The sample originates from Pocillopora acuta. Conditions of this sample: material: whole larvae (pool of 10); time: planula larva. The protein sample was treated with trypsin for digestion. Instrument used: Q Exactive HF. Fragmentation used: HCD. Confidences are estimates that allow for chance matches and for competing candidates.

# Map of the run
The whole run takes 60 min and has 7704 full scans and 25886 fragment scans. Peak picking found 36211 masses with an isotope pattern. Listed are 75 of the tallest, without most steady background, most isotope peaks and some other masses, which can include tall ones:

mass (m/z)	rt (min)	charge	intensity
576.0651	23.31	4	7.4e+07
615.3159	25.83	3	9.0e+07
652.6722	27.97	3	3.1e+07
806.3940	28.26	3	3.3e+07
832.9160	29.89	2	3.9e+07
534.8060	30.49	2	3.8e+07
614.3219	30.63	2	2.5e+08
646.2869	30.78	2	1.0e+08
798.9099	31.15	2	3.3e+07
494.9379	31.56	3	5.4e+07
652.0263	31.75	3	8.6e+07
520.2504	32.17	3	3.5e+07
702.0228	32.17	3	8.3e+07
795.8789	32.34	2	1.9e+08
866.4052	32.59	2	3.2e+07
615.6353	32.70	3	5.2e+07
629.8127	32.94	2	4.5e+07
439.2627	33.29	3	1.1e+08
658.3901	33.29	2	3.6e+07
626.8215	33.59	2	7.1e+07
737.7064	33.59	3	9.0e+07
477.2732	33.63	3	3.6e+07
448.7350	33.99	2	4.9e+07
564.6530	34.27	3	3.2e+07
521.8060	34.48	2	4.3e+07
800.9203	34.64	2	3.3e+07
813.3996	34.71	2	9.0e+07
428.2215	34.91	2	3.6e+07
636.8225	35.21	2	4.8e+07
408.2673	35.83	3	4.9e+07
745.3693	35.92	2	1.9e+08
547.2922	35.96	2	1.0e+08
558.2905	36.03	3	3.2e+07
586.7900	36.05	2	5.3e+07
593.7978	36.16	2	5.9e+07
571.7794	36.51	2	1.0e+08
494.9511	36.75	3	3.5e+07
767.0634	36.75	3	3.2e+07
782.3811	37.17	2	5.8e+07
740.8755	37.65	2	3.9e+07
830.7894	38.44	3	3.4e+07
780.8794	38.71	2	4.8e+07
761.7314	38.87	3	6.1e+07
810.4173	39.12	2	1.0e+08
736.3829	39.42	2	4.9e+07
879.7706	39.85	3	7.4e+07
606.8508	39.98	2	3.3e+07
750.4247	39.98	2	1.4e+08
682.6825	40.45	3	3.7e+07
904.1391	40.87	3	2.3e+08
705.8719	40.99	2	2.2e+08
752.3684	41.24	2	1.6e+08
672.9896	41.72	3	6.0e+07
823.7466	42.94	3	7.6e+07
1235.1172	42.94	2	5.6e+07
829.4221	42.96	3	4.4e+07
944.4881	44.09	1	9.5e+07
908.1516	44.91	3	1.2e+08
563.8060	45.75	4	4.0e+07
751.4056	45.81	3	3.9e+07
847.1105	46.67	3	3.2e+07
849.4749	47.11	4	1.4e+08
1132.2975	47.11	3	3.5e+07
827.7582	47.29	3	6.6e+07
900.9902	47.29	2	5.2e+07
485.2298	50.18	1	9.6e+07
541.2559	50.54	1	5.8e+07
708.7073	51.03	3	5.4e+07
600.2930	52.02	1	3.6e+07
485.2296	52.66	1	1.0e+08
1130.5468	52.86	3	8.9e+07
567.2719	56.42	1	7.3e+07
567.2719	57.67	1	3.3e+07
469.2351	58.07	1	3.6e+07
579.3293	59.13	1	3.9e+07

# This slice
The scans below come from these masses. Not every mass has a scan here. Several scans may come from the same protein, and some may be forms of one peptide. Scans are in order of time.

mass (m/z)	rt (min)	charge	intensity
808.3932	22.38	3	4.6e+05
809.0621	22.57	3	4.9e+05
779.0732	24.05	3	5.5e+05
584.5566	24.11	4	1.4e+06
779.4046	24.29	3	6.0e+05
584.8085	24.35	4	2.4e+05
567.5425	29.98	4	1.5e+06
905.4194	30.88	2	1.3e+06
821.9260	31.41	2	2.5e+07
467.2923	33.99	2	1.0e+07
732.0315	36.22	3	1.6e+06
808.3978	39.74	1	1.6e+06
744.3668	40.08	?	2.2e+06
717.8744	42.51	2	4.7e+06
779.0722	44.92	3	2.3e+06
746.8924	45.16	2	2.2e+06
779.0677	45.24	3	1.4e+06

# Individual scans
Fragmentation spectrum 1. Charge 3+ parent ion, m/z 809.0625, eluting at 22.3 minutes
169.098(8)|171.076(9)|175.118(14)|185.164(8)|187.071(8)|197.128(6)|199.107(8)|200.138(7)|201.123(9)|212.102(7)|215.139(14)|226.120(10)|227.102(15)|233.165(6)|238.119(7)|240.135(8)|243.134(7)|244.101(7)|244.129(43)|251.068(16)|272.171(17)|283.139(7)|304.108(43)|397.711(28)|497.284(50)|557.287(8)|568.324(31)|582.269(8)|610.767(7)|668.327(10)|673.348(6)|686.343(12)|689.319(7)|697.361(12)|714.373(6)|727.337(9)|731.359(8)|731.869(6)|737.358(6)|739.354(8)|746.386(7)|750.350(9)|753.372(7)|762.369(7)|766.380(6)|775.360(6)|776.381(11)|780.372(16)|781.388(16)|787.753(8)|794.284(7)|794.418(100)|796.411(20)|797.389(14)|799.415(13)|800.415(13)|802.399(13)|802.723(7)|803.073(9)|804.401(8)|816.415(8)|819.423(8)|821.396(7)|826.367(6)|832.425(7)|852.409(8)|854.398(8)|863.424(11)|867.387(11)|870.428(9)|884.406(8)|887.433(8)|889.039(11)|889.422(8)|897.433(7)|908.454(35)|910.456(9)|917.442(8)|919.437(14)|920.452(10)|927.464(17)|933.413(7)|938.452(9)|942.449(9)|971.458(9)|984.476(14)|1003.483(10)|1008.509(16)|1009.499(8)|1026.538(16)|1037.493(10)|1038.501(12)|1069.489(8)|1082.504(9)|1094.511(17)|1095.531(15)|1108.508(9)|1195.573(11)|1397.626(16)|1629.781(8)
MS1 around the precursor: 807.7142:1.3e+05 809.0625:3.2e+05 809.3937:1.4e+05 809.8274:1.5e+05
Putative IDs: {"EIEKADIQVSDTGENPEAPQPR selected as M+2": "firm, 99%"}
Annotated peaks:
AP internal	169.098
y1	175.118
AD internal	187.071
PE-CO internal	199.107
KA internal	200.138
NP internal	212.102
a2	215.139
PQ internal	226.120
PE internal	227.102
b2	243.134
y2	272.171
y7 2+	397.711
y4	497.284
b10 2+	557.287
y5	568.324
b6-H2O	668.327
b6	686.343
y6	697.361
y7	794.418
b7	799.415
b7 M+1	800.415
prec-H2O 3+	802.399
prec-NH3 3+	802.723
y8	908.454
b8-NH3	910.456
b17-H2O 2+	919.437
b8	927.464
b19-H2O 2+	1003.483
b9	1026.538
y9	1037.493
y9 M+1	1038.501
y20-NH3 2+	1082.504
y10	1094.511
y11	1195.573
y13	1397.626
b15	1629.781

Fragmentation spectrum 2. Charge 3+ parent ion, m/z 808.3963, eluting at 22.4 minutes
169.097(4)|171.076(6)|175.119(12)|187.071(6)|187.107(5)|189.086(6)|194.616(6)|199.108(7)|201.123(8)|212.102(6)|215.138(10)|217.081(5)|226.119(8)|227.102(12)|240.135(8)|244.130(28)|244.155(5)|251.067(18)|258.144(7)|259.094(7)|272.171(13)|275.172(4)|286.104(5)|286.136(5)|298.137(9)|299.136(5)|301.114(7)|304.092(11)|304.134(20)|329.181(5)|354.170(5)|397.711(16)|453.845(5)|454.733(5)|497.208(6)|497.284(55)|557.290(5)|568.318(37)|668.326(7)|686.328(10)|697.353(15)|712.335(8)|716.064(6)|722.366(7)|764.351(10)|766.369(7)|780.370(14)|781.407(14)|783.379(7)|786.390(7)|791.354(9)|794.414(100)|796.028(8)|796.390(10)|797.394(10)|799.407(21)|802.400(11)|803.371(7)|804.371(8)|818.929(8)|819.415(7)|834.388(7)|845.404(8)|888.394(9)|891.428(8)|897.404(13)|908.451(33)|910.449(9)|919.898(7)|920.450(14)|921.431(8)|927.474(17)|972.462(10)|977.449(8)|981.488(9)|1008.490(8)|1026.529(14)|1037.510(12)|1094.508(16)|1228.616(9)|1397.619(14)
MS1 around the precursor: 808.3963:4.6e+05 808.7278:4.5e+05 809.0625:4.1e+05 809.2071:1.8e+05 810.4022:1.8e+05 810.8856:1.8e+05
Putative IDs: {"EIEKADIQVSDTGENPEAPQPR": "firm, 99%"}
Annotated peaks:
AP internal	169.097
y1	175.119
AD internal	187.071
VS internal	187.107
DT-CO internal	189.086
PE-CO internal	199.108
NP internal	212.102
a2	215.138
DT internal	217.081
PQ internal	226.119
PE internal	227.102
EK-H2O internal	240.135
EK internal	258.144
y2	272.171
PEA internal	298.137
GEN internal	301.114
EKA internal	329.181
b3-H2O	354.170
y7 2+	397.711
y8 2+	454.733
y4	497.284
b10 2+	557.290
y5	568.318
b6-H2O	668.326
b6	686.328
y6	697.353
b7-H2O	781.407
y7	794.414
b7	799.407
prec-H2O 3+	802.400
y15-NH3 2+	804.371
y8-NH3	891.428
y8	908.451
b8-NH3	910.449
b8	927.474
b9	1026.529
y9	1037.510
y10	1094.508
b11	1228.616
y13	1397.619

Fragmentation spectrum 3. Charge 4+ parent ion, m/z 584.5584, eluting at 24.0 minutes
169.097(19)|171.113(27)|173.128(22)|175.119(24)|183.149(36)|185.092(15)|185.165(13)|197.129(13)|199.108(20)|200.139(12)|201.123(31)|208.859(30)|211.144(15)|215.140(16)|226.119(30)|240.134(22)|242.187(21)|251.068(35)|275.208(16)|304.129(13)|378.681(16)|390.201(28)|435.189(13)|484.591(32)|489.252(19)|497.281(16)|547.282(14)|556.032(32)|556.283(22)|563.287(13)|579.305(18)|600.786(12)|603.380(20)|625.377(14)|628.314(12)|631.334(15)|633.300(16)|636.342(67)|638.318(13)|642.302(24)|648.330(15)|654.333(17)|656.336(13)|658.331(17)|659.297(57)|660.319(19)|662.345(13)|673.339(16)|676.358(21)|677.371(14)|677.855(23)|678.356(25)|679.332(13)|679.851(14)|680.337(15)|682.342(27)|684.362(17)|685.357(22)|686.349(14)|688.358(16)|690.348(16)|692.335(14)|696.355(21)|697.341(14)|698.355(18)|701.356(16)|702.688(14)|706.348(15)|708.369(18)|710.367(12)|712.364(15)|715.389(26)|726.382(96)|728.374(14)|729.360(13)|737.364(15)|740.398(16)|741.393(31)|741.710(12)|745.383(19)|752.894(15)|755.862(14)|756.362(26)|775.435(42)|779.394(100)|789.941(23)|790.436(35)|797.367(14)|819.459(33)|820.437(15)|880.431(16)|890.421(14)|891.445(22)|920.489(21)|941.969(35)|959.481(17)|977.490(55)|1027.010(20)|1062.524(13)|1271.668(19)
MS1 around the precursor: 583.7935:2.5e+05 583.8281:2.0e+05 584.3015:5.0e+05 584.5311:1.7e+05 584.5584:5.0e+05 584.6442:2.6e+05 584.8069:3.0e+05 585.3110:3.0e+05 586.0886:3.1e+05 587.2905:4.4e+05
Putative IDs: {"KGGESEAPPPIPAYTVDKPQPR selected as M+1": "fair, 80%"}
Annotated peaks:
b2-NH3	169.097
y1	175.119
b3-NH3	226.119
b8 2+	378.681
y4	497.281
y10-NH3 2+	579.305
y5	625.377
y11 2+	636.342
b7	659.297
y12-NH3 2+	684.362
b20 3+	688.358
y6	740.398
b8	756.362
y14 2+	789.941
y14 2+ M+1	790.436
b19-NH3 2+	959.481
y11	1271.668

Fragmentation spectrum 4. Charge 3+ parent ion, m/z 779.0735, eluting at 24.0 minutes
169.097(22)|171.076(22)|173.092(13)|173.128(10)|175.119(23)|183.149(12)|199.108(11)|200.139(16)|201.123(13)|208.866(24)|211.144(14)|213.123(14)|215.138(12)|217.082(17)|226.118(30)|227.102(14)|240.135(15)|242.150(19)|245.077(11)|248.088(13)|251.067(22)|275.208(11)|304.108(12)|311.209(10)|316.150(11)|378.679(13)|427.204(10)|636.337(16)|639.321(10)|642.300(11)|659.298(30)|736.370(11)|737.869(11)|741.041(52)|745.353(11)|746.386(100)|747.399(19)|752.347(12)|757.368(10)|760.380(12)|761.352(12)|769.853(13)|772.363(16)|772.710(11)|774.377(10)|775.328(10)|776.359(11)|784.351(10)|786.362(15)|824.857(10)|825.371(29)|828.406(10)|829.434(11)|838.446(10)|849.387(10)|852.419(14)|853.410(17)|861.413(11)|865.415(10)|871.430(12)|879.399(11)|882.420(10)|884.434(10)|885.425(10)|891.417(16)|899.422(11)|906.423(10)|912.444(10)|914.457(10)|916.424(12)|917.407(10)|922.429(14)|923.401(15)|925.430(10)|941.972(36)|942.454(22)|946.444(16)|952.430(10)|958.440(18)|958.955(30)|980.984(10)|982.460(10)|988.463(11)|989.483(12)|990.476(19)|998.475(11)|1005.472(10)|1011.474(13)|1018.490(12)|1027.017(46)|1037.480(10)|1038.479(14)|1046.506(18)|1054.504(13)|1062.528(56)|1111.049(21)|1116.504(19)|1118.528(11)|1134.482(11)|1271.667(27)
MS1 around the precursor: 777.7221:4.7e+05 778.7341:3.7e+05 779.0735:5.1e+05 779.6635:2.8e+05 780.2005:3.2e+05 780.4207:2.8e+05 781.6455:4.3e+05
Putative IDs: none found

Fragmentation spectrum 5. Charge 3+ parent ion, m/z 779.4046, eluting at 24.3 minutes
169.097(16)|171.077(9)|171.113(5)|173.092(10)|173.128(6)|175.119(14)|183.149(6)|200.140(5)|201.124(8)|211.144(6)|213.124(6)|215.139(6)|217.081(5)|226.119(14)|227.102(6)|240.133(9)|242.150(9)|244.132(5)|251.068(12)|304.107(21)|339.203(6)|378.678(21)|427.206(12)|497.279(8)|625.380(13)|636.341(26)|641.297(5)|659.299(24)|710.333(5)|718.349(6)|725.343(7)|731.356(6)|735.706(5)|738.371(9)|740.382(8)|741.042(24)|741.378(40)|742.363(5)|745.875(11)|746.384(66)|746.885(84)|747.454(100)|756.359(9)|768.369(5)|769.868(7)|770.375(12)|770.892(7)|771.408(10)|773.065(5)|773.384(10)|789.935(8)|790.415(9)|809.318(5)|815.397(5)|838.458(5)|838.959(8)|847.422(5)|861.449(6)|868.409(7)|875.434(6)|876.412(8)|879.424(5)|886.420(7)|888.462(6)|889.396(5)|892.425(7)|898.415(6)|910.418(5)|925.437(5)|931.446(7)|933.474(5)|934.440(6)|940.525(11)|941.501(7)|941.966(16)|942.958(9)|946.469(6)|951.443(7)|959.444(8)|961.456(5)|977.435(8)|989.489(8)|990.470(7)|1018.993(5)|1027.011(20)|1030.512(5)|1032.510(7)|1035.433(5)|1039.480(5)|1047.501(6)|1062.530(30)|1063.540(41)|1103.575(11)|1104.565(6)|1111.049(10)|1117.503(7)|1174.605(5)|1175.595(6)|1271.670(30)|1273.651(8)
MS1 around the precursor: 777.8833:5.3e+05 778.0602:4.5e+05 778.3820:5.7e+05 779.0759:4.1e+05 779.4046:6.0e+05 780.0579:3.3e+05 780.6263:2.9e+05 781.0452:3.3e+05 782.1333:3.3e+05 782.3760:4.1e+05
Putative IDs: {"KGGESEAPPPIPAYTVDKPQPR selected as M+2": "good, 90%"}
Annotated peaks:
b2-NH3	169.097
y1	175.119
b3-NH3	226.119
b8 2+	378.678
b9 2+	427.206
y4	497.279
y5	625.380
y11 2+	636.341
b7-H2O	641.297
b7	659.299
b8	756.359
prec-NH3 3+	773.065
y14 2+	789.935
y15 2+	838.458
y15 2+ M+1	838.959
y8	940.525
b11	1063.540
y9	1103.575
y10	1174.605
y11	1271.670

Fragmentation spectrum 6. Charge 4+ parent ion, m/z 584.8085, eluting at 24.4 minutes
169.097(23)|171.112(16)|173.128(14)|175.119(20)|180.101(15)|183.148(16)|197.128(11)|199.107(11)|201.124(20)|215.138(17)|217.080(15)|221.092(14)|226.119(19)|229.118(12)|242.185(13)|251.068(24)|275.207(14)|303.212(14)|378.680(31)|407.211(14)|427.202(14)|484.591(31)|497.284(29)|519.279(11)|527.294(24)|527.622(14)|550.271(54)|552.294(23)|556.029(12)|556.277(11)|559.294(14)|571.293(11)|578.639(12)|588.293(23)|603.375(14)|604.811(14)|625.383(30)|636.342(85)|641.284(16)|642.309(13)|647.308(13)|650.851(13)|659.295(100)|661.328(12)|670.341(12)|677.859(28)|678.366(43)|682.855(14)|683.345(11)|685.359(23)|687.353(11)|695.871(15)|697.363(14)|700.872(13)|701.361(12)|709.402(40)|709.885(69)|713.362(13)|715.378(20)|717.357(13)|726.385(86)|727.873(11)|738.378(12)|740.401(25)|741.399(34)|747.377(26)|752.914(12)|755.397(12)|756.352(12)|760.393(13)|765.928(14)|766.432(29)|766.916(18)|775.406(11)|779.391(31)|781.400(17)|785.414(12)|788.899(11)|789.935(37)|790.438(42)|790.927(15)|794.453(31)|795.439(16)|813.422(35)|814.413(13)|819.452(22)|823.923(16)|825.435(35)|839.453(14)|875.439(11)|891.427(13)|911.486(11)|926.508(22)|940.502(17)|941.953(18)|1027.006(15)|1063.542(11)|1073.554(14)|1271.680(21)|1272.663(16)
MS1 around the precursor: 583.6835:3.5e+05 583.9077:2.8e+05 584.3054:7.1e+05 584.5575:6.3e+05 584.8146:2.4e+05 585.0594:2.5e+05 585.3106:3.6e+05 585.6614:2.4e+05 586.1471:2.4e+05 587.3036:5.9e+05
Putative IDs: {"KGGESEAPPPIPAYTVDKPQPR selected as M+2": "good, 90%"}
Annotated peaks:
b2-NH3	169.097
y1	175.119
b3-NH3	226.119
b8 2+	378.680
b9 2+	427.202
y4	497.284
y9 2+	552.294
y5	625.383
y11 2+	636.342
b7-H2O	641.284
PAYTVD internal	647.308
b7	659.295
y6	740.401
y13 2+	741.399
b8	756.352
b16-H2O 2+	788.899
y14 2+	789.935
y14 2+ M+1	790.438
b11	1063.542
y11	1271.680

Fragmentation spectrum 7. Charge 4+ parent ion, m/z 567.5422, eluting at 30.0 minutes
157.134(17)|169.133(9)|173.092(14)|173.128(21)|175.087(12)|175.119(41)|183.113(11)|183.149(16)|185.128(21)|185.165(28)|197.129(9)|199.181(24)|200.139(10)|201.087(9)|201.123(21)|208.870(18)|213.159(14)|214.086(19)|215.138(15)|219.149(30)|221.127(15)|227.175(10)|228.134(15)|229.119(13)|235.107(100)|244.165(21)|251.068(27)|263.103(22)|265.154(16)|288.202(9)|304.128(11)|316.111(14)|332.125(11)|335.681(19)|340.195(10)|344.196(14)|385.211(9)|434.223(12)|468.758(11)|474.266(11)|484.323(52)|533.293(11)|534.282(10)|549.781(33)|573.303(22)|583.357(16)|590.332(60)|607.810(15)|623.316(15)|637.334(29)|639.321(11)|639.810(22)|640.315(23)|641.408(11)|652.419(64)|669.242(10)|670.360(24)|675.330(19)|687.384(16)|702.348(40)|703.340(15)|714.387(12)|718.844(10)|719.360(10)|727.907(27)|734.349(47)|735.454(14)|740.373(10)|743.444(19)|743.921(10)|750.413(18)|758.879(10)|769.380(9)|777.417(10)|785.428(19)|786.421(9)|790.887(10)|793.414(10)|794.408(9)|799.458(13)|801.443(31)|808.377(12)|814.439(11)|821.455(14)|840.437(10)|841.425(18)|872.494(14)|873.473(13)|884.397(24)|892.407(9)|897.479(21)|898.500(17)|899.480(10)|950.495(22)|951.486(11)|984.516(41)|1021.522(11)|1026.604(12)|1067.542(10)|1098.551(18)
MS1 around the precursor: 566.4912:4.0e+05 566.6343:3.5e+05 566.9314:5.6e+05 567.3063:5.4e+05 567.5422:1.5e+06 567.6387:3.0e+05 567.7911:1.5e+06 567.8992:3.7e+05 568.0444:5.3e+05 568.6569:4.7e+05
Putative IDs: {"SKLNFPIGDETEHM(+15.99)PAPVIR": "good, 90%"}
Annotated peaks:
y1	175.119
y2	288.202
b6-NH3 2+	335.681
b6 2+	344.196
y8 2+	468.758
y4	484.323
b5-NH3	573.303
b5	590.332
y11-H2O 2+	639.321
y11-NH3 2+	639.810
y11-NH3 2+ M+1	640.315
y6	652.419
b6-NH3	670.360
b6	687.384
y13-CH4SO 2+	702.348
y13 2+	734.349
y7-CH4SO	735.454
y14 2+	790.887
y7	799.458
b14 2+	808.377
b16 2+	892.407

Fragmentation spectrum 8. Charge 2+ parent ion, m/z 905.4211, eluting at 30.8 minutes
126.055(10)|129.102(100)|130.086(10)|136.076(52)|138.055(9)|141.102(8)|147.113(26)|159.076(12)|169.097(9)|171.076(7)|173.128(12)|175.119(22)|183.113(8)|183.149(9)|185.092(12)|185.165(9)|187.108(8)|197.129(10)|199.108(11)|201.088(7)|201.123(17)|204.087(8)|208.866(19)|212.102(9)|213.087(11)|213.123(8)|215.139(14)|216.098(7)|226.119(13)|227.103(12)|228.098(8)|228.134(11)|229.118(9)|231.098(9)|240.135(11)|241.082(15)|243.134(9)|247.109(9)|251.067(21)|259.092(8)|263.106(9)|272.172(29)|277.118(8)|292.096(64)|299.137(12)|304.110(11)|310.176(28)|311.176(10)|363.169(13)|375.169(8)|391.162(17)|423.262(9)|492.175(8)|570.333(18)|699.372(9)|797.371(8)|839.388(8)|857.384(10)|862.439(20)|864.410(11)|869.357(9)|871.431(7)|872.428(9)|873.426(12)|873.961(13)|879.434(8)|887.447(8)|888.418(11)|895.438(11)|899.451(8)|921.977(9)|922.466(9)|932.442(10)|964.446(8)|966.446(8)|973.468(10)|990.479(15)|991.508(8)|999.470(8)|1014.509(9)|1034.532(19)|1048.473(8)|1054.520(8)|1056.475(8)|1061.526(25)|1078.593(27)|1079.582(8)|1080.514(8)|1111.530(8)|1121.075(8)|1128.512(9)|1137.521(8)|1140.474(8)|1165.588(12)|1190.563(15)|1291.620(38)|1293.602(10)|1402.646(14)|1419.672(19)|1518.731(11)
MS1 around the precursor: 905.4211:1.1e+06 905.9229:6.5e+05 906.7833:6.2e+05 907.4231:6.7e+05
Putative IDs: {"SGM(+15.99)VQTEAQYEFIYK": "firm, 99%"}
Annotated peaks:
y1-H2O	129.102
y1-NH3	130.086
imm. Y	136.076
y1	147.113
b3-CH4SO	228.098
b3	292.096
y2	310.176
a4	363.169
M(+15.99)VQ internal	375.169
b4	391.162
y3	423.262
y4	570.333
y5	699.372
y6	862.439
prec-CH4SO 2+	873.426
y7-NH3	973.468
y7	990.479
y8	1061.526
y9	1190.563
y10	1291.620
y11-NH3	1402.646
y11	1419.672
y12	1518.731

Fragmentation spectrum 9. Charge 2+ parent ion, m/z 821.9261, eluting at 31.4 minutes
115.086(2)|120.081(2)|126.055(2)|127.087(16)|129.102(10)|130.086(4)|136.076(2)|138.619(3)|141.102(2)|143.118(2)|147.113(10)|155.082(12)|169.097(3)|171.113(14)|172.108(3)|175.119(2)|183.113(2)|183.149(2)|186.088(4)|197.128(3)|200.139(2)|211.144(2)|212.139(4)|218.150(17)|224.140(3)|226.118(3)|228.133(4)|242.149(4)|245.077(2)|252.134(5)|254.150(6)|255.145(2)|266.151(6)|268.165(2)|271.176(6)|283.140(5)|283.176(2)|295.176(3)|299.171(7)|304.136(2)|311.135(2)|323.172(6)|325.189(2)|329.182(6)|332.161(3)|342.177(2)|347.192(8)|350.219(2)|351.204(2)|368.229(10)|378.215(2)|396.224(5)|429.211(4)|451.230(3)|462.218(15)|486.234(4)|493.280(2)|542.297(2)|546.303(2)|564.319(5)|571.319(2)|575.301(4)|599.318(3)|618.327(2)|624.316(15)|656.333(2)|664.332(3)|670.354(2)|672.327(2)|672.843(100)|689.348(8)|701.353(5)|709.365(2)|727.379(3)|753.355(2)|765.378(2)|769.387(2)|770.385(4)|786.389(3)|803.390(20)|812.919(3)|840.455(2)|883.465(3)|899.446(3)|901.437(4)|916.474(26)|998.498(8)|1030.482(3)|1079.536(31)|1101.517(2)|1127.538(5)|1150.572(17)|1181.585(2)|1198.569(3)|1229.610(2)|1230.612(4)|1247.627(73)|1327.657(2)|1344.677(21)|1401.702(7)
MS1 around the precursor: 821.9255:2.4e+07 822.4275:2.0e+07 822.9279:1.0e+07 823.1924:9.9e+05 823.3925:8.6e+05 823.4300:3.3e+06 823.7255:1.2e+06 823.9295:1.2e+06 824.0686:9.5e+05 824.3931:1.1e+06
Putative IDs: {"LGAGPPAYLNNIDEAK": "firm, 99%"}
Annotated peaks:
GP-CO internal	127.087
y1-H2O	129.102
y1-NH3	130.086
imm. Y	136.076
PA-CO internal	141.102
a2	143.118
y1	147.113
GP internal	155.082
PA internal	169.097
b2	171.113
GAG internal	186.088
y2-H2O	200.139
y2	218.150
b3-H2O	224.140
AGP internal	226.118
LN internal	228.133
b3	242.149
DE internal	245.077
GPP internal	252.134
PPA internal	266.151
a4	271.176
GAGP internal	283.140
b4	299.171
AGPP internal	323.172
y3-H2O	329.182
PAY internal	332.161
LNN internal	342.177
y3	347.192
a5	368.229
b5-H2O	378.215
b5	396.224
PPAY internal	429.211
y4	462.218
b6	493.280
PPAYL internal	542.297
b7-H2O	546.303
b7	564.319
y5	575.301
y11 2+	624.316
y12-NH3 2+	664.332
y12 2+	672.843
y6	689.348
y13 2+	701.353
b8-H2O	709.365
b8	727.379
y15 2+	765.378
y7	803.390
prec-H2O 2+	812.919
b9	840.455
y8-NH3	899.446
y8	916.474
y9	1079.536
y10	1150.572
y11-H2O	1229.610
y11	1247.627
y12-NH3	1327.657
y12	1344.677
y13	1401.702

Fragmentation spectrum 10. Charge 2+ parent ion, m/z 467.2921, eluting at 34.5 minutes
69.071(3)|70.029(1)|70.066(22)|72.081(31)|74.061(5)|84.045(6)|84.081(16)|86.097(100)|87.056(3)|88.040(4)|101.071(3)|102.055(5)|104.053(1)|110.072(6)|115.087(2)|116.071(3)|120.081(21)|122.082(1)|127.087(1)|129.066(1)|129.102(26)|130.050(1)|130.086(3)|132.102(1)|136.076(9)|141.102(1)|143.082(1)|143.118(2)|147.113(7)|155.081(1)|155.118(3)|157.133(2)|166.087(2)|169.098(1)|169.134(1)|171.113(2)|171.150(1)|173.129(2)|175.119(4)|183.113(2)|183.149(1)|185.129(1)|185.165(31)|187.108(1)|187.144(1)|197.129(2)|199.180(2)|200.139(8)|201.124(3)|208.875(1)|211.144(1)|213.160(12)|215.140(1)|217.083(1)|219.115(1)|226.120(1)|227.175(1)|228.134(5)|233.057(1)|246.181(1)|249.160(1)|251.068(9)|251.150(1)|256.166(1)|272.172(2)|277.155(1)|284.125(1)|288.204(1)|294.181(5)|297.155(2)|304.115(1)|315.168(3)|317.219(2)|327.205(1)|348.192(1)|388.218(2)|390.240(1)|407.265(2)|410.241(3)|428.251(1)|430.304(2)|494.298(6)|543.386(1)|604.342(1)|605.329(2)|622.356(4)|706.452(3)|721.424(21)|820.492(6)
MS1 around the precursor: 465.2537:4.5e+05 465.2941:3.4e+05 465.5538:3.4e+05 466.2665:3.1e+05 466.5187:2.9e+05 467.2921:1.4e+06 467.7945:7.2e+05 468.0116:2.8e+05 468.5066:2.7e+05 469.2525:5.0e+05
Putative IDs: {"IVVQSLFK": "firm, 99%"}
Annotated peaks:
imm. V	72.081
imm. Q-NH3	84.045
imm. K-NH3	84.081
imm. L/I	86.097
imm. Q	101.071
imm. F	120.081
y1-H2O	129.102
y1-NH3	130.086
y1	147.113
SL-CO internal	173.129
SL-H2O internal	183.113
a2	185.165
VQ-CO internal	200.139
SL internal	201.124
b2	213.160
VQ internal	228.134
y2-NH3	277.155
y2	294.181
VQS-H2O internal	297.155
VQS internal	315.168
VVQ internal	327.205
SLF internal	348.192
y3-NH3	390.240
y3	407.265
VQSL internal	428.251
y4	494.298
y5-H2O	604.342
y5-NH3	605.329
y5	622.356
y6	721.424
y7	820.492

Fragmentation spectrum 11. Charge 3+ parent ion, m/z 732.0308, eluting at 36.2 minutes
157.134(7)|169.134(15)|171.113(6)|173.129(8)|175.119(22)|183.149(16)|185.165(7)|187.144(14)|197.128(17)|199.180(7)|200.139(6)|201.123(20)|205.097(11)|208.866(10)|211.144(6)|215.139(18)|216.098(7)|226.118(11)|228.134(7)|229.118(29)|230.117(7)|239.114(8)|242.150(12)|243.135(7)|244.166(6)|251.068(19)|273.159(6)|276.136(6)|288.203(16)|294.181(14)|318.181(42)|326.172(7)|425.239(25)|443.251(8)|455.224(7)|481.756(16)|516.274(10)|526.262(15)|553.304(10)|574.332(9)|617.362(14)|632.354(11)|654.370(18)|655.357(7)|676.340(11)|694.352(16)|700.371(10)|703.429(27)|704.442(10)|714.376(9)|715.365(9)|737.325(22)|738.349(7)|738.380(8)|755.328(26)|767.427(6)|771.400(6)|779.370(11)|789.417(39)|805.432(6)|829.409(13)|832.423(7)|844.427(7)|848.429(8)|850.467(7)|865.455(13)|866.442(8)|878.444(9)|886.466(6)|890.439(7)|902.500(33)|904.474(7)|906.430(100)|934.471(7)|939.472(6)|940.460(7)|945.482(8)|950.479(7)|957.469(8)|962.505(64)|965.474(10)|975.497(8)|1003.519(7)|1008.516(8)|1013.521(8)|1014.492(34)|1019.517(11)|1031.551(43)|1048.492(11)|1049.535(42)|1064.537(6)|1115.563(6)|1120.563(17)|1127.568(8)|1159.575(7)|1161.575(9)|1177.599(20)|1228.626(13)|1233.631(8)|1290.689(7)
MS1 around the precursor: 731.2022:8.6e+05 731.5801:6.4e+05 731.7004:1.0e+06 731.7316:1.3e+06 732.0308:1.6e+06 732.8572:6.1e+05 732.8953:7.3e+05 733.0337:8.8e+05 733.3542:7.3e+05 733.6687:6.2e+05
Putative IDs: {"THTQDATPITLGQEFSGYVK selected as M+1": "good, 90%"}
Annotated peaks:
b2	239.114
y5	553.304
y6	700.371
b7-H2O	737.325
b14-H2O 2+	738.349
b7	755.328
y7	829.409
y8-H2O	939.472
y8	957.469
b9	965.474
y9	1014.492
b10-H2O	1048.492
y10	1127.568
b11-H2O	1161.575
y11	1228.626

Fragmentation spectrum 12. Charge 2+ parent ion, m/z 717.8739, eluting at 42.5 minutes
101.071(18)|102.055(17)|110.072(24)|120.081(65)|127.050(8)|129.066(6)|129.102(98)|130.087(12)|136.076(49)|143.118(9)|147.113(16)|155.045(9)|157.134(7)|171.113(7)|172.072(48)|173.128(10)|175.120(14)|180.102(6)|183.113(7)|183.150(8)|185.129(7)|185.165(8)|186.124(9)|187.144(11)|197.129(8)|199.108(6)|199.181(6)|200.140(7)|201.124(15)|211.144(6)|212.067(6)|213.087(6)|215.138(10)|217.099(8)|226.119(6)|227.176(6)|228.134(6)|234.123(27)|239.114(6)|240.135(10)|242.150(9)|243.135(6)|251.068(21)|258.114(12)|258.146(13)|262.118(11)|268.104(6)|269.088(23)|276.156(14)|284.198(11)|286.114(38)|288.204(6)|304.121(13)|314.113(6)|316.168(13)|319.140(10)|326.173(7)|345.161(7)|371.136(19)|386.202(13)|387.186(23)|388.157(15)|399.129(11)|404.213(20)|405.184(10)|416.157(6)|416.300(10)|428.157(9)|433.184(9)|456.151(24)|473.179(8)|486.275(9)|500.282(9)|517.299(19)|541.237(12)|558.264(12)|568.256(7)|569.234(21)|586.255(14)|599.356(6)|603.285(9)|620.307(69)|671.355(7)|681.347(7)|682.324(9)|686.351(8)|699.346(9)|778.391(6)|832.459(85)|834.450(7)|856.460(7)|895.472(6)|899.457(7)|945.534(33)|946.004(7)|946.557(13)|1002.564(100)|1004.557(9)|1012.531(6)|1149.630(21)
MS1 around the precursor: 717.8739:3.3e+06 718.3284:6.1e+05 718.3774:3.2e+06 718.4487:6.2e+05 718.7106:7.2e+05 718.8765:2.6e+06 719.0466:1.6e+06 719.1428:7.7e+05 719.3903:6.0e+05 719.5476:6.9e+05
Putative IDs: {"GNNFGLLVCLQEK": "good, 90%"}
Annotated peaks:
imm. Q	101.071
imm. E	102.055
imm. F	120.081
y1-H2O	129.102
y1-NH3	130.087
GL-CO internal	143.118
y1	147.113
b2-NH3	155.045
GL internal	171.113
b2	172.072
LL-CO internal	199.181
CL internal	217.099
LL internal	227.176
NF-CO internal	234.123
LQ internal	242.150
y2-H2O	258.146
NF internal	262.118
b3-H2O	268.104
b3-NH3	269.088
y2	276.156
GLL internal	284.198
b3	286.114
LVC internal	316.168
NFG internal	319.140
CLQ internal	345.161
y3-H2O	386.202
y3-NH3	387.186
y3	404.213
b4-NH3	416.157
b4	433.184
b5-NH3	473.179
y4	517.299
b6-NH3	586.255
b6	603.285
y5	620.307
b7-NH3	699.346
y7	832.459
y8	945.534
y9	1002.564
y10	1149.630

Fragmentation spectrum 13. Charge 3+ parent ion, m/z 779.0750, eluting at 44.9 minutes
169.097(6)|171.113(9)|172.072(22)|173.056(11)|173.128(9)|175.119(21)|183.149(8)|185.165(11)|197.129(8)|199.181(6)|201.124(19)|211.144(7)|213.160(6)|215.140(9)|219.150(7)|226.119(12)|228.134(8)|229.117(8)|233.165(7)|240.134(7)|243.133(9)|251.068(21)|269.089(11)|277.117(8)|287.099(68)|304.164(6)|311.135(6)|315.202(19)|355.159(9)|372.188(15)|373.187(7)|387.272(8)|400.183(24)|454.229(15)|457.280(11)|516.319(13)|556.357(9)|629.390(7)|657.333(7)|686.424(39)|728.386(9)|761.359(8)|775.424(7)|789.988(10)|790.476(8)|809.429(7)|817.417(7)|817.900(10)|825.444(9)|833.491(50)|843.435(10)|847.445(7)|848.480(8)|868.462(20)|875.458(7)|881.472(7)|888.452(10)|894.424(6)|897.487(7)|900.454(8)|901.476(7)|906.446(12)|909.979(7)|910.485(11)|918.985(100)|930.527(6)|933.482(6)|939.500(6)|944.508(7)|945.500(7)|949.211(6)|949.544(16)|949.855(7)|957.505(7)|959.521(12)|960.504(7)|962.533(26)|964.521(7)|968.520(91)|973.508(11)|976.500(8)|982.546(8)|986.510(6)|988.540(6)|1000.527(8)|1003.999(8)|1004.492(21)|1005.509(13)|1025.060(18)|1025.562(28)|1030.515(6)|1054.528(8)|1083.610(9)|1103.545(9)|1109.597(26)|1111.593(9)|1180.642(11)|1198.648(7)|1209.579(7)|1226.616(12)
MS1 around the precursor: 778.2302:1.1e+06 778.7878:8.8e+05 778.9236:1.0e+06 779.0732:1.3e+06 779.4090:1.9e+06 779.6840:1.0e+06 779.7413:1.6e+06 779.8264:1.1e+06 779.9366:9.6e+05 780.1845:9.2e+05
Putative IDs: {"DGNLVTSRGPGTAFEFGIELVR": "firm, 99%"}
Annotated peaks:
GI internal	171.113
GN internal	172.072
b2	173.056
VT-CO internal	173.128
y1	175.119
LV-CO internal	185.165
VT internal	201.124
LV internal	213.160
IE-CO internal	215.140
NL internal	228.134
IE internal	243.133
b3-H2O	269.089
FE internal	277.117
b3	287.099
y5 2+	315.202
a4	372.188
y3	387.272
b4	400.183
y4	516.319
y6	686.424
y7	833.491
b8	843.435
y16 2+	868.462
b9	900.454
y17-H2O 2+	909.979
y17-H2O 2+ M+1	910.485
y17 2+	918.985
y8-NH3	945.500
y18-H2O 2+	959.521
y8	962.533
y18 2+	968.520
y19 2+	1025.060
y19 2+ M+1	1025.562
b11	1054.528
y9	1109.597
y10	1180.642
b13-NH3	1209.579
b13	1226.616

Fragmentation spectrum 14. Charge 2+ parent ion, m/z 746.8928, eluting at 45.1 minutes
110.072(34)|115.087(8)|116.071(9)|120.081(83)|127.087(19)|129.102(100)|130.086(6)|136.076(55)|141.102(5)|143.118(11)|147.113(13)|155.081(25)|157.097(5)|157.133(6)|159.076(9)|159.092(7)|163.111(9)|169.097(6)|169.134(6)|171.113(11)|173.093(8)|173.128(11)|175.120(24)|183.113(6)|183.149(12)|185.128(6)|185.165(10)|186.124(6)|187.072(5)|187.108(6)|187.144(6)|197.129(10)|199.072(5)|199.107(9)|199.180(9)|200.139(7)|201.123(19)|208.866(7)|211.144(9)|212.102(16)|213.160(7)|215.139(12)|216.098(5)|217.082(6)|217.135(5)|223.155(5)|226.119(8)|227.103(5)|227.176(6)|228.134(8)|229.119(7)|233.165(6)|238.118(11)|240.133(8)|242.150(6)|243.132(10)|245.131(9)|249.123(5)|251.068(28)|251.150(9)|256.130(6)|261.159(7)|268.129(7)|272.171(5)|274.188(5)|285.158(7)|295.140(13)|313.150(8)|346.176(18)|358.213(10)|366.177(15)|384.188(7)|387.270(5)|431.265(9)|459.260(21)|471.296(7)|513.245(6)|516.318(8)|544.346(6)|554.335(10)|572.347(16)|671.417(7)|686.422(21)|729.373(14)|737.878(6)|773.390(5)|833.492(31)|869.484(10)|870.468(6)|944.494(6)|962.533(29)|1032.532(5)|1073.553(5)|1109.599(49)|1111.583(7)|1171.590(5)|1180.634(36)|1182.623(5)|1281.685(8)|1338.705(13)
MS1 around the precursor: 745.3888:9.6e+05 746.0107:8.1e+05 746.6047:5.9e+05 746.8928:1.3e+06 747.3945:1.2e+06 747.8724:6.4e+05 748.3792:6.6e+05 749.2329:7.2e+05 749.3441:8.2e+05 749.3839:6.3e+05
Against scan 13, this peptide measures about 842.43 Da lighter. Recurring here: scan 13's y1, y3, y4, y6, y7, y8, y9 and y10. Moved by the same mass: that scan's b11 to 212.102 (b3 here), b13 to 384.188 (b5 here).
Putative IDs: {"GPGTAFEFGIELVR": "firm, 99%"}
Annotated peaks:
imm. F	120.081
a2	127.087
b2	155.081
y1	175.120
b3	212.102
PGT-H2O internal	238.118
PGT internal	256.130
y2	274.188
a4	285.158
b4-H2O	295.140
b4	313.150
b5-H2O	366.177
b5	384.188
y3	387.270
b6-H2O	513.245
y4	516.318
y6	686.422
prec-H2O 2+	737.878
y7	833.492
y8	962.533
y9	1109.599
y10	1180.634
y11	1281.685
y12	1338.705

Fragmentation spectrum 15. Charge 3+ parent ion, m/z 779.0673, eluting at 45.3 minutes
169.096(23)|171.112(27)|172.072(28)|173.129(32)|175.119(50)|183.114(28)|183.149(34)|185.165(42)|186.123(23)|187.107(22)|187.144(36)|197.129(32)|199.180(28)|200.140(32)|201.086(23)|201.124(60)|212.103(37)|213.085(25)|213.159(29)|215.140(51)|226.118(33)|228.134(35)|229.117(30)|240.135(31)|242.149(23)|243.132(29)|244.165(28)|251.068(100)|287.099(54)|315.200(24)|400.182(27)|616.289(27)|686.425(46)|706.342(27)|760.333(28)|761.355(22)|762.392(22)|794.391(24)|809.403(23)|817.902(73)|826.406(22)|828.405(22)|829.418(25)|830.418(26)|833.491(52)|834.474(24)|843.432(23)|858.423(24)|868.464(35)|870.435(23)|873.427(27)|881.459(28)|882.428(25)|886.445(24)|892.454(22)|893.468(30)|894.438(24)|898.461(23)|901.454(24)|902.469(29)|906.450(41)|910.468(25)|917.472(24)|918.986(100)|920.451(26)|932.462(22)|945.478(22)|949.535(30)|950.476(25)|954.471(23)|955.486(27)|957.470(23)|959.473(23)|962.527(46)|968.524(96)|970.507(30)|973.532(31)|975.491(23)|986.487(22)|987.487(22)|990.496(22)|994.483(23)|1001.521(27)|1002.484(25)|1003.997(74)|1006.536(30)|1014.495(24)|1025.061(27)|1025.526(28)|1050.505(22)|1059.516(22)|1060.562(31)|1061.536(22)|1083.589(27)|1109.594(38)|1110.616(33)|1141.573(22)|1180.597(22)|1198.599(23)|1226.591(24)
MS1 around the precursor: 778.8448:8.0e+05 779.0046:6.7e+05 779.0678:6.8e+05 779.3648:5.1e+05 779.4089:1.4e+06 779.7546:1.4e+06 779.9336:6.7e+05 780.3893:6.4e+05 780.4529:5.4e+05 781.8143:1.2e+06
Same precursor as scan 13 and at about the same time. Recurring here: scan 13's y6, y7, y8, y9, y16 2+, y17 2+, y18 2+ and y19 2+.
Putative IDs: {"DGNLVTSRGPGTAFEFGIELVR": "good, 90%"}
Annotated peaks:
y1	175.119
GPG internal	212.103
b3	287.099
y5 2+	315.200
b4	400.182
y6	686.425
b8-NH3	826.406
y7	833.491
b8	843.432
y16 2+	868.464
b9-H2O	882.428
b18-H2O 2+	901.454
b18 2+	910.468
y17 2+	918.986
y8	962.527
y18 2+	968.524
y19 2+	1025.061
y9	1109.594
b13	1226.591

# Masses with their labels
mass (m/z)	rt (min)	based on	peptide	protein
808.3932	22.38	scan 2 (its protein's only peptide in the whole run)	EIEKADIQVSDTGENPEAPQPR	V-type proton ATPase subunit a (A0A3M6UGM1) (rests on one peptide)
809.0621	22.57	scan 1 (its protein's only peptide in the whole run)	EIEKADIQVSDTGENPEAPQPR selected as M+2	V-type proton ATPase subunit a (A0A3M6UGM1) (rests on one peptide)
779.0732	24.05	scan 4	unassigned	-
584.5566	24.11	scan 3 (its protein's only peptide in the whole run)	KGGESEAPPPIPAYTVDKPQPR selected as M+1 (uncertain)	Tyrosine-protein phosphatase non-receptor type (A0A3M6TWJ3), if the peptide is right (rests on one peptide)
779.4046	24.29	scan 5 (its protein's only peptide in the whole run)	KGGESEAPPPIPAYTVDKPQPR selected as M+2	Tyrosine-protein phosphatase non-receptor type (A0A3M6TWJ3) (rests on one peptide)
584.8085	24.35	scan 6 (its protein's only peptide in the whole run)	KGGESEAPPPIPAYTVDKPQPR selected as M+2	Tyrosine-protein phosphatase non-receptor type (A0A3M6TWJ3) (rests on one peptide)
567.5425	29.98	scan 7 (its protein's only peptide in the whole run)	SKLNFPIGDETEHM(+15.99)PAPVIR	fumarate hydratase (A0AAU9XE88) (rests on one peptide)
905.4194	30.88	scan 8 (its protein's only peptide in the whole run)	SGM(+15.99)VQTEAQYEFIYK	Tyrosine-protein phosphatase non-receptor type (A0A3M6TWJ3) (rests on one peptide)
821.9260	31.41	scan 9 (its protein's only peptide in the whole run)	LGAGPPAYLNNIDEAK	Uncharacterized protein (A0A3M6UFQ8) (rests on one peptide)
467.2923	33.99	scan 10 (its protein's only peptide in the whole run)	IVVQSLFK	EF-hand domain-containing protein (A0A3M6U3K0) (rests on one peptide)
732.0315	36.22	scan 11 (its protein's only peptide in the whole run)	THTQDATPITLGQEFSGYVK selected as M+1	fumarate hydratase (A0AAU9XE88) (rests on one peptide)
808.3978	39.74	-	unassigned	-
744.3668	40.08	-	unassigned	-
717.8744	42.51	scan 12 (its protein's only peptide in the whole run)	GNNFGLLVCLQEK	Golgi apparatus protein 1 (A0AAU9W1I3) (rests on one peptide)
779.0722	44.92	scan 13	DGNLVTSRGPGTAFEFGIELVR	DJ-1/PfpI domain-containing protein (A0A3M6U420)
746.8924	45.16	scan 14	GPGTAFEFGIELVR	DJ-1/PfpI domain-containing protein (A0A3M6U420)
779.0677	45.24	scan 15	DGNLVTSRGPGTAFEFGIELVR	DJ-1/PfpI domain-containing protein (A0A3M6U420)

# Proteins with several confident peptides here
- Scans 5, 6 and 8: 2 peptides of Tyrosine-protein phosphatase non-receptor type (pdam_00004172, A0A3M6TWJ3, Pocillopora damicornis). These scans cover residues 486-500 and 531-552 of its 590 residues. Scan 3 may belong here too.
- Scans 7 and 11: 2 peptides of fumarate hydratase (PMEA_00022546, A0AAU9XE88, Pocillopora meandrina). These scans cover residues 63-82 and 222-241 of its 498 residues.
- Scans 13, 14 and 15: 2 peptides of DJ-1/PfpI domain-containing protein (pdam_00011130, A0A3M6U420, Pocillopora damicornis). These scans cover residues 204-225 of its 244 residues.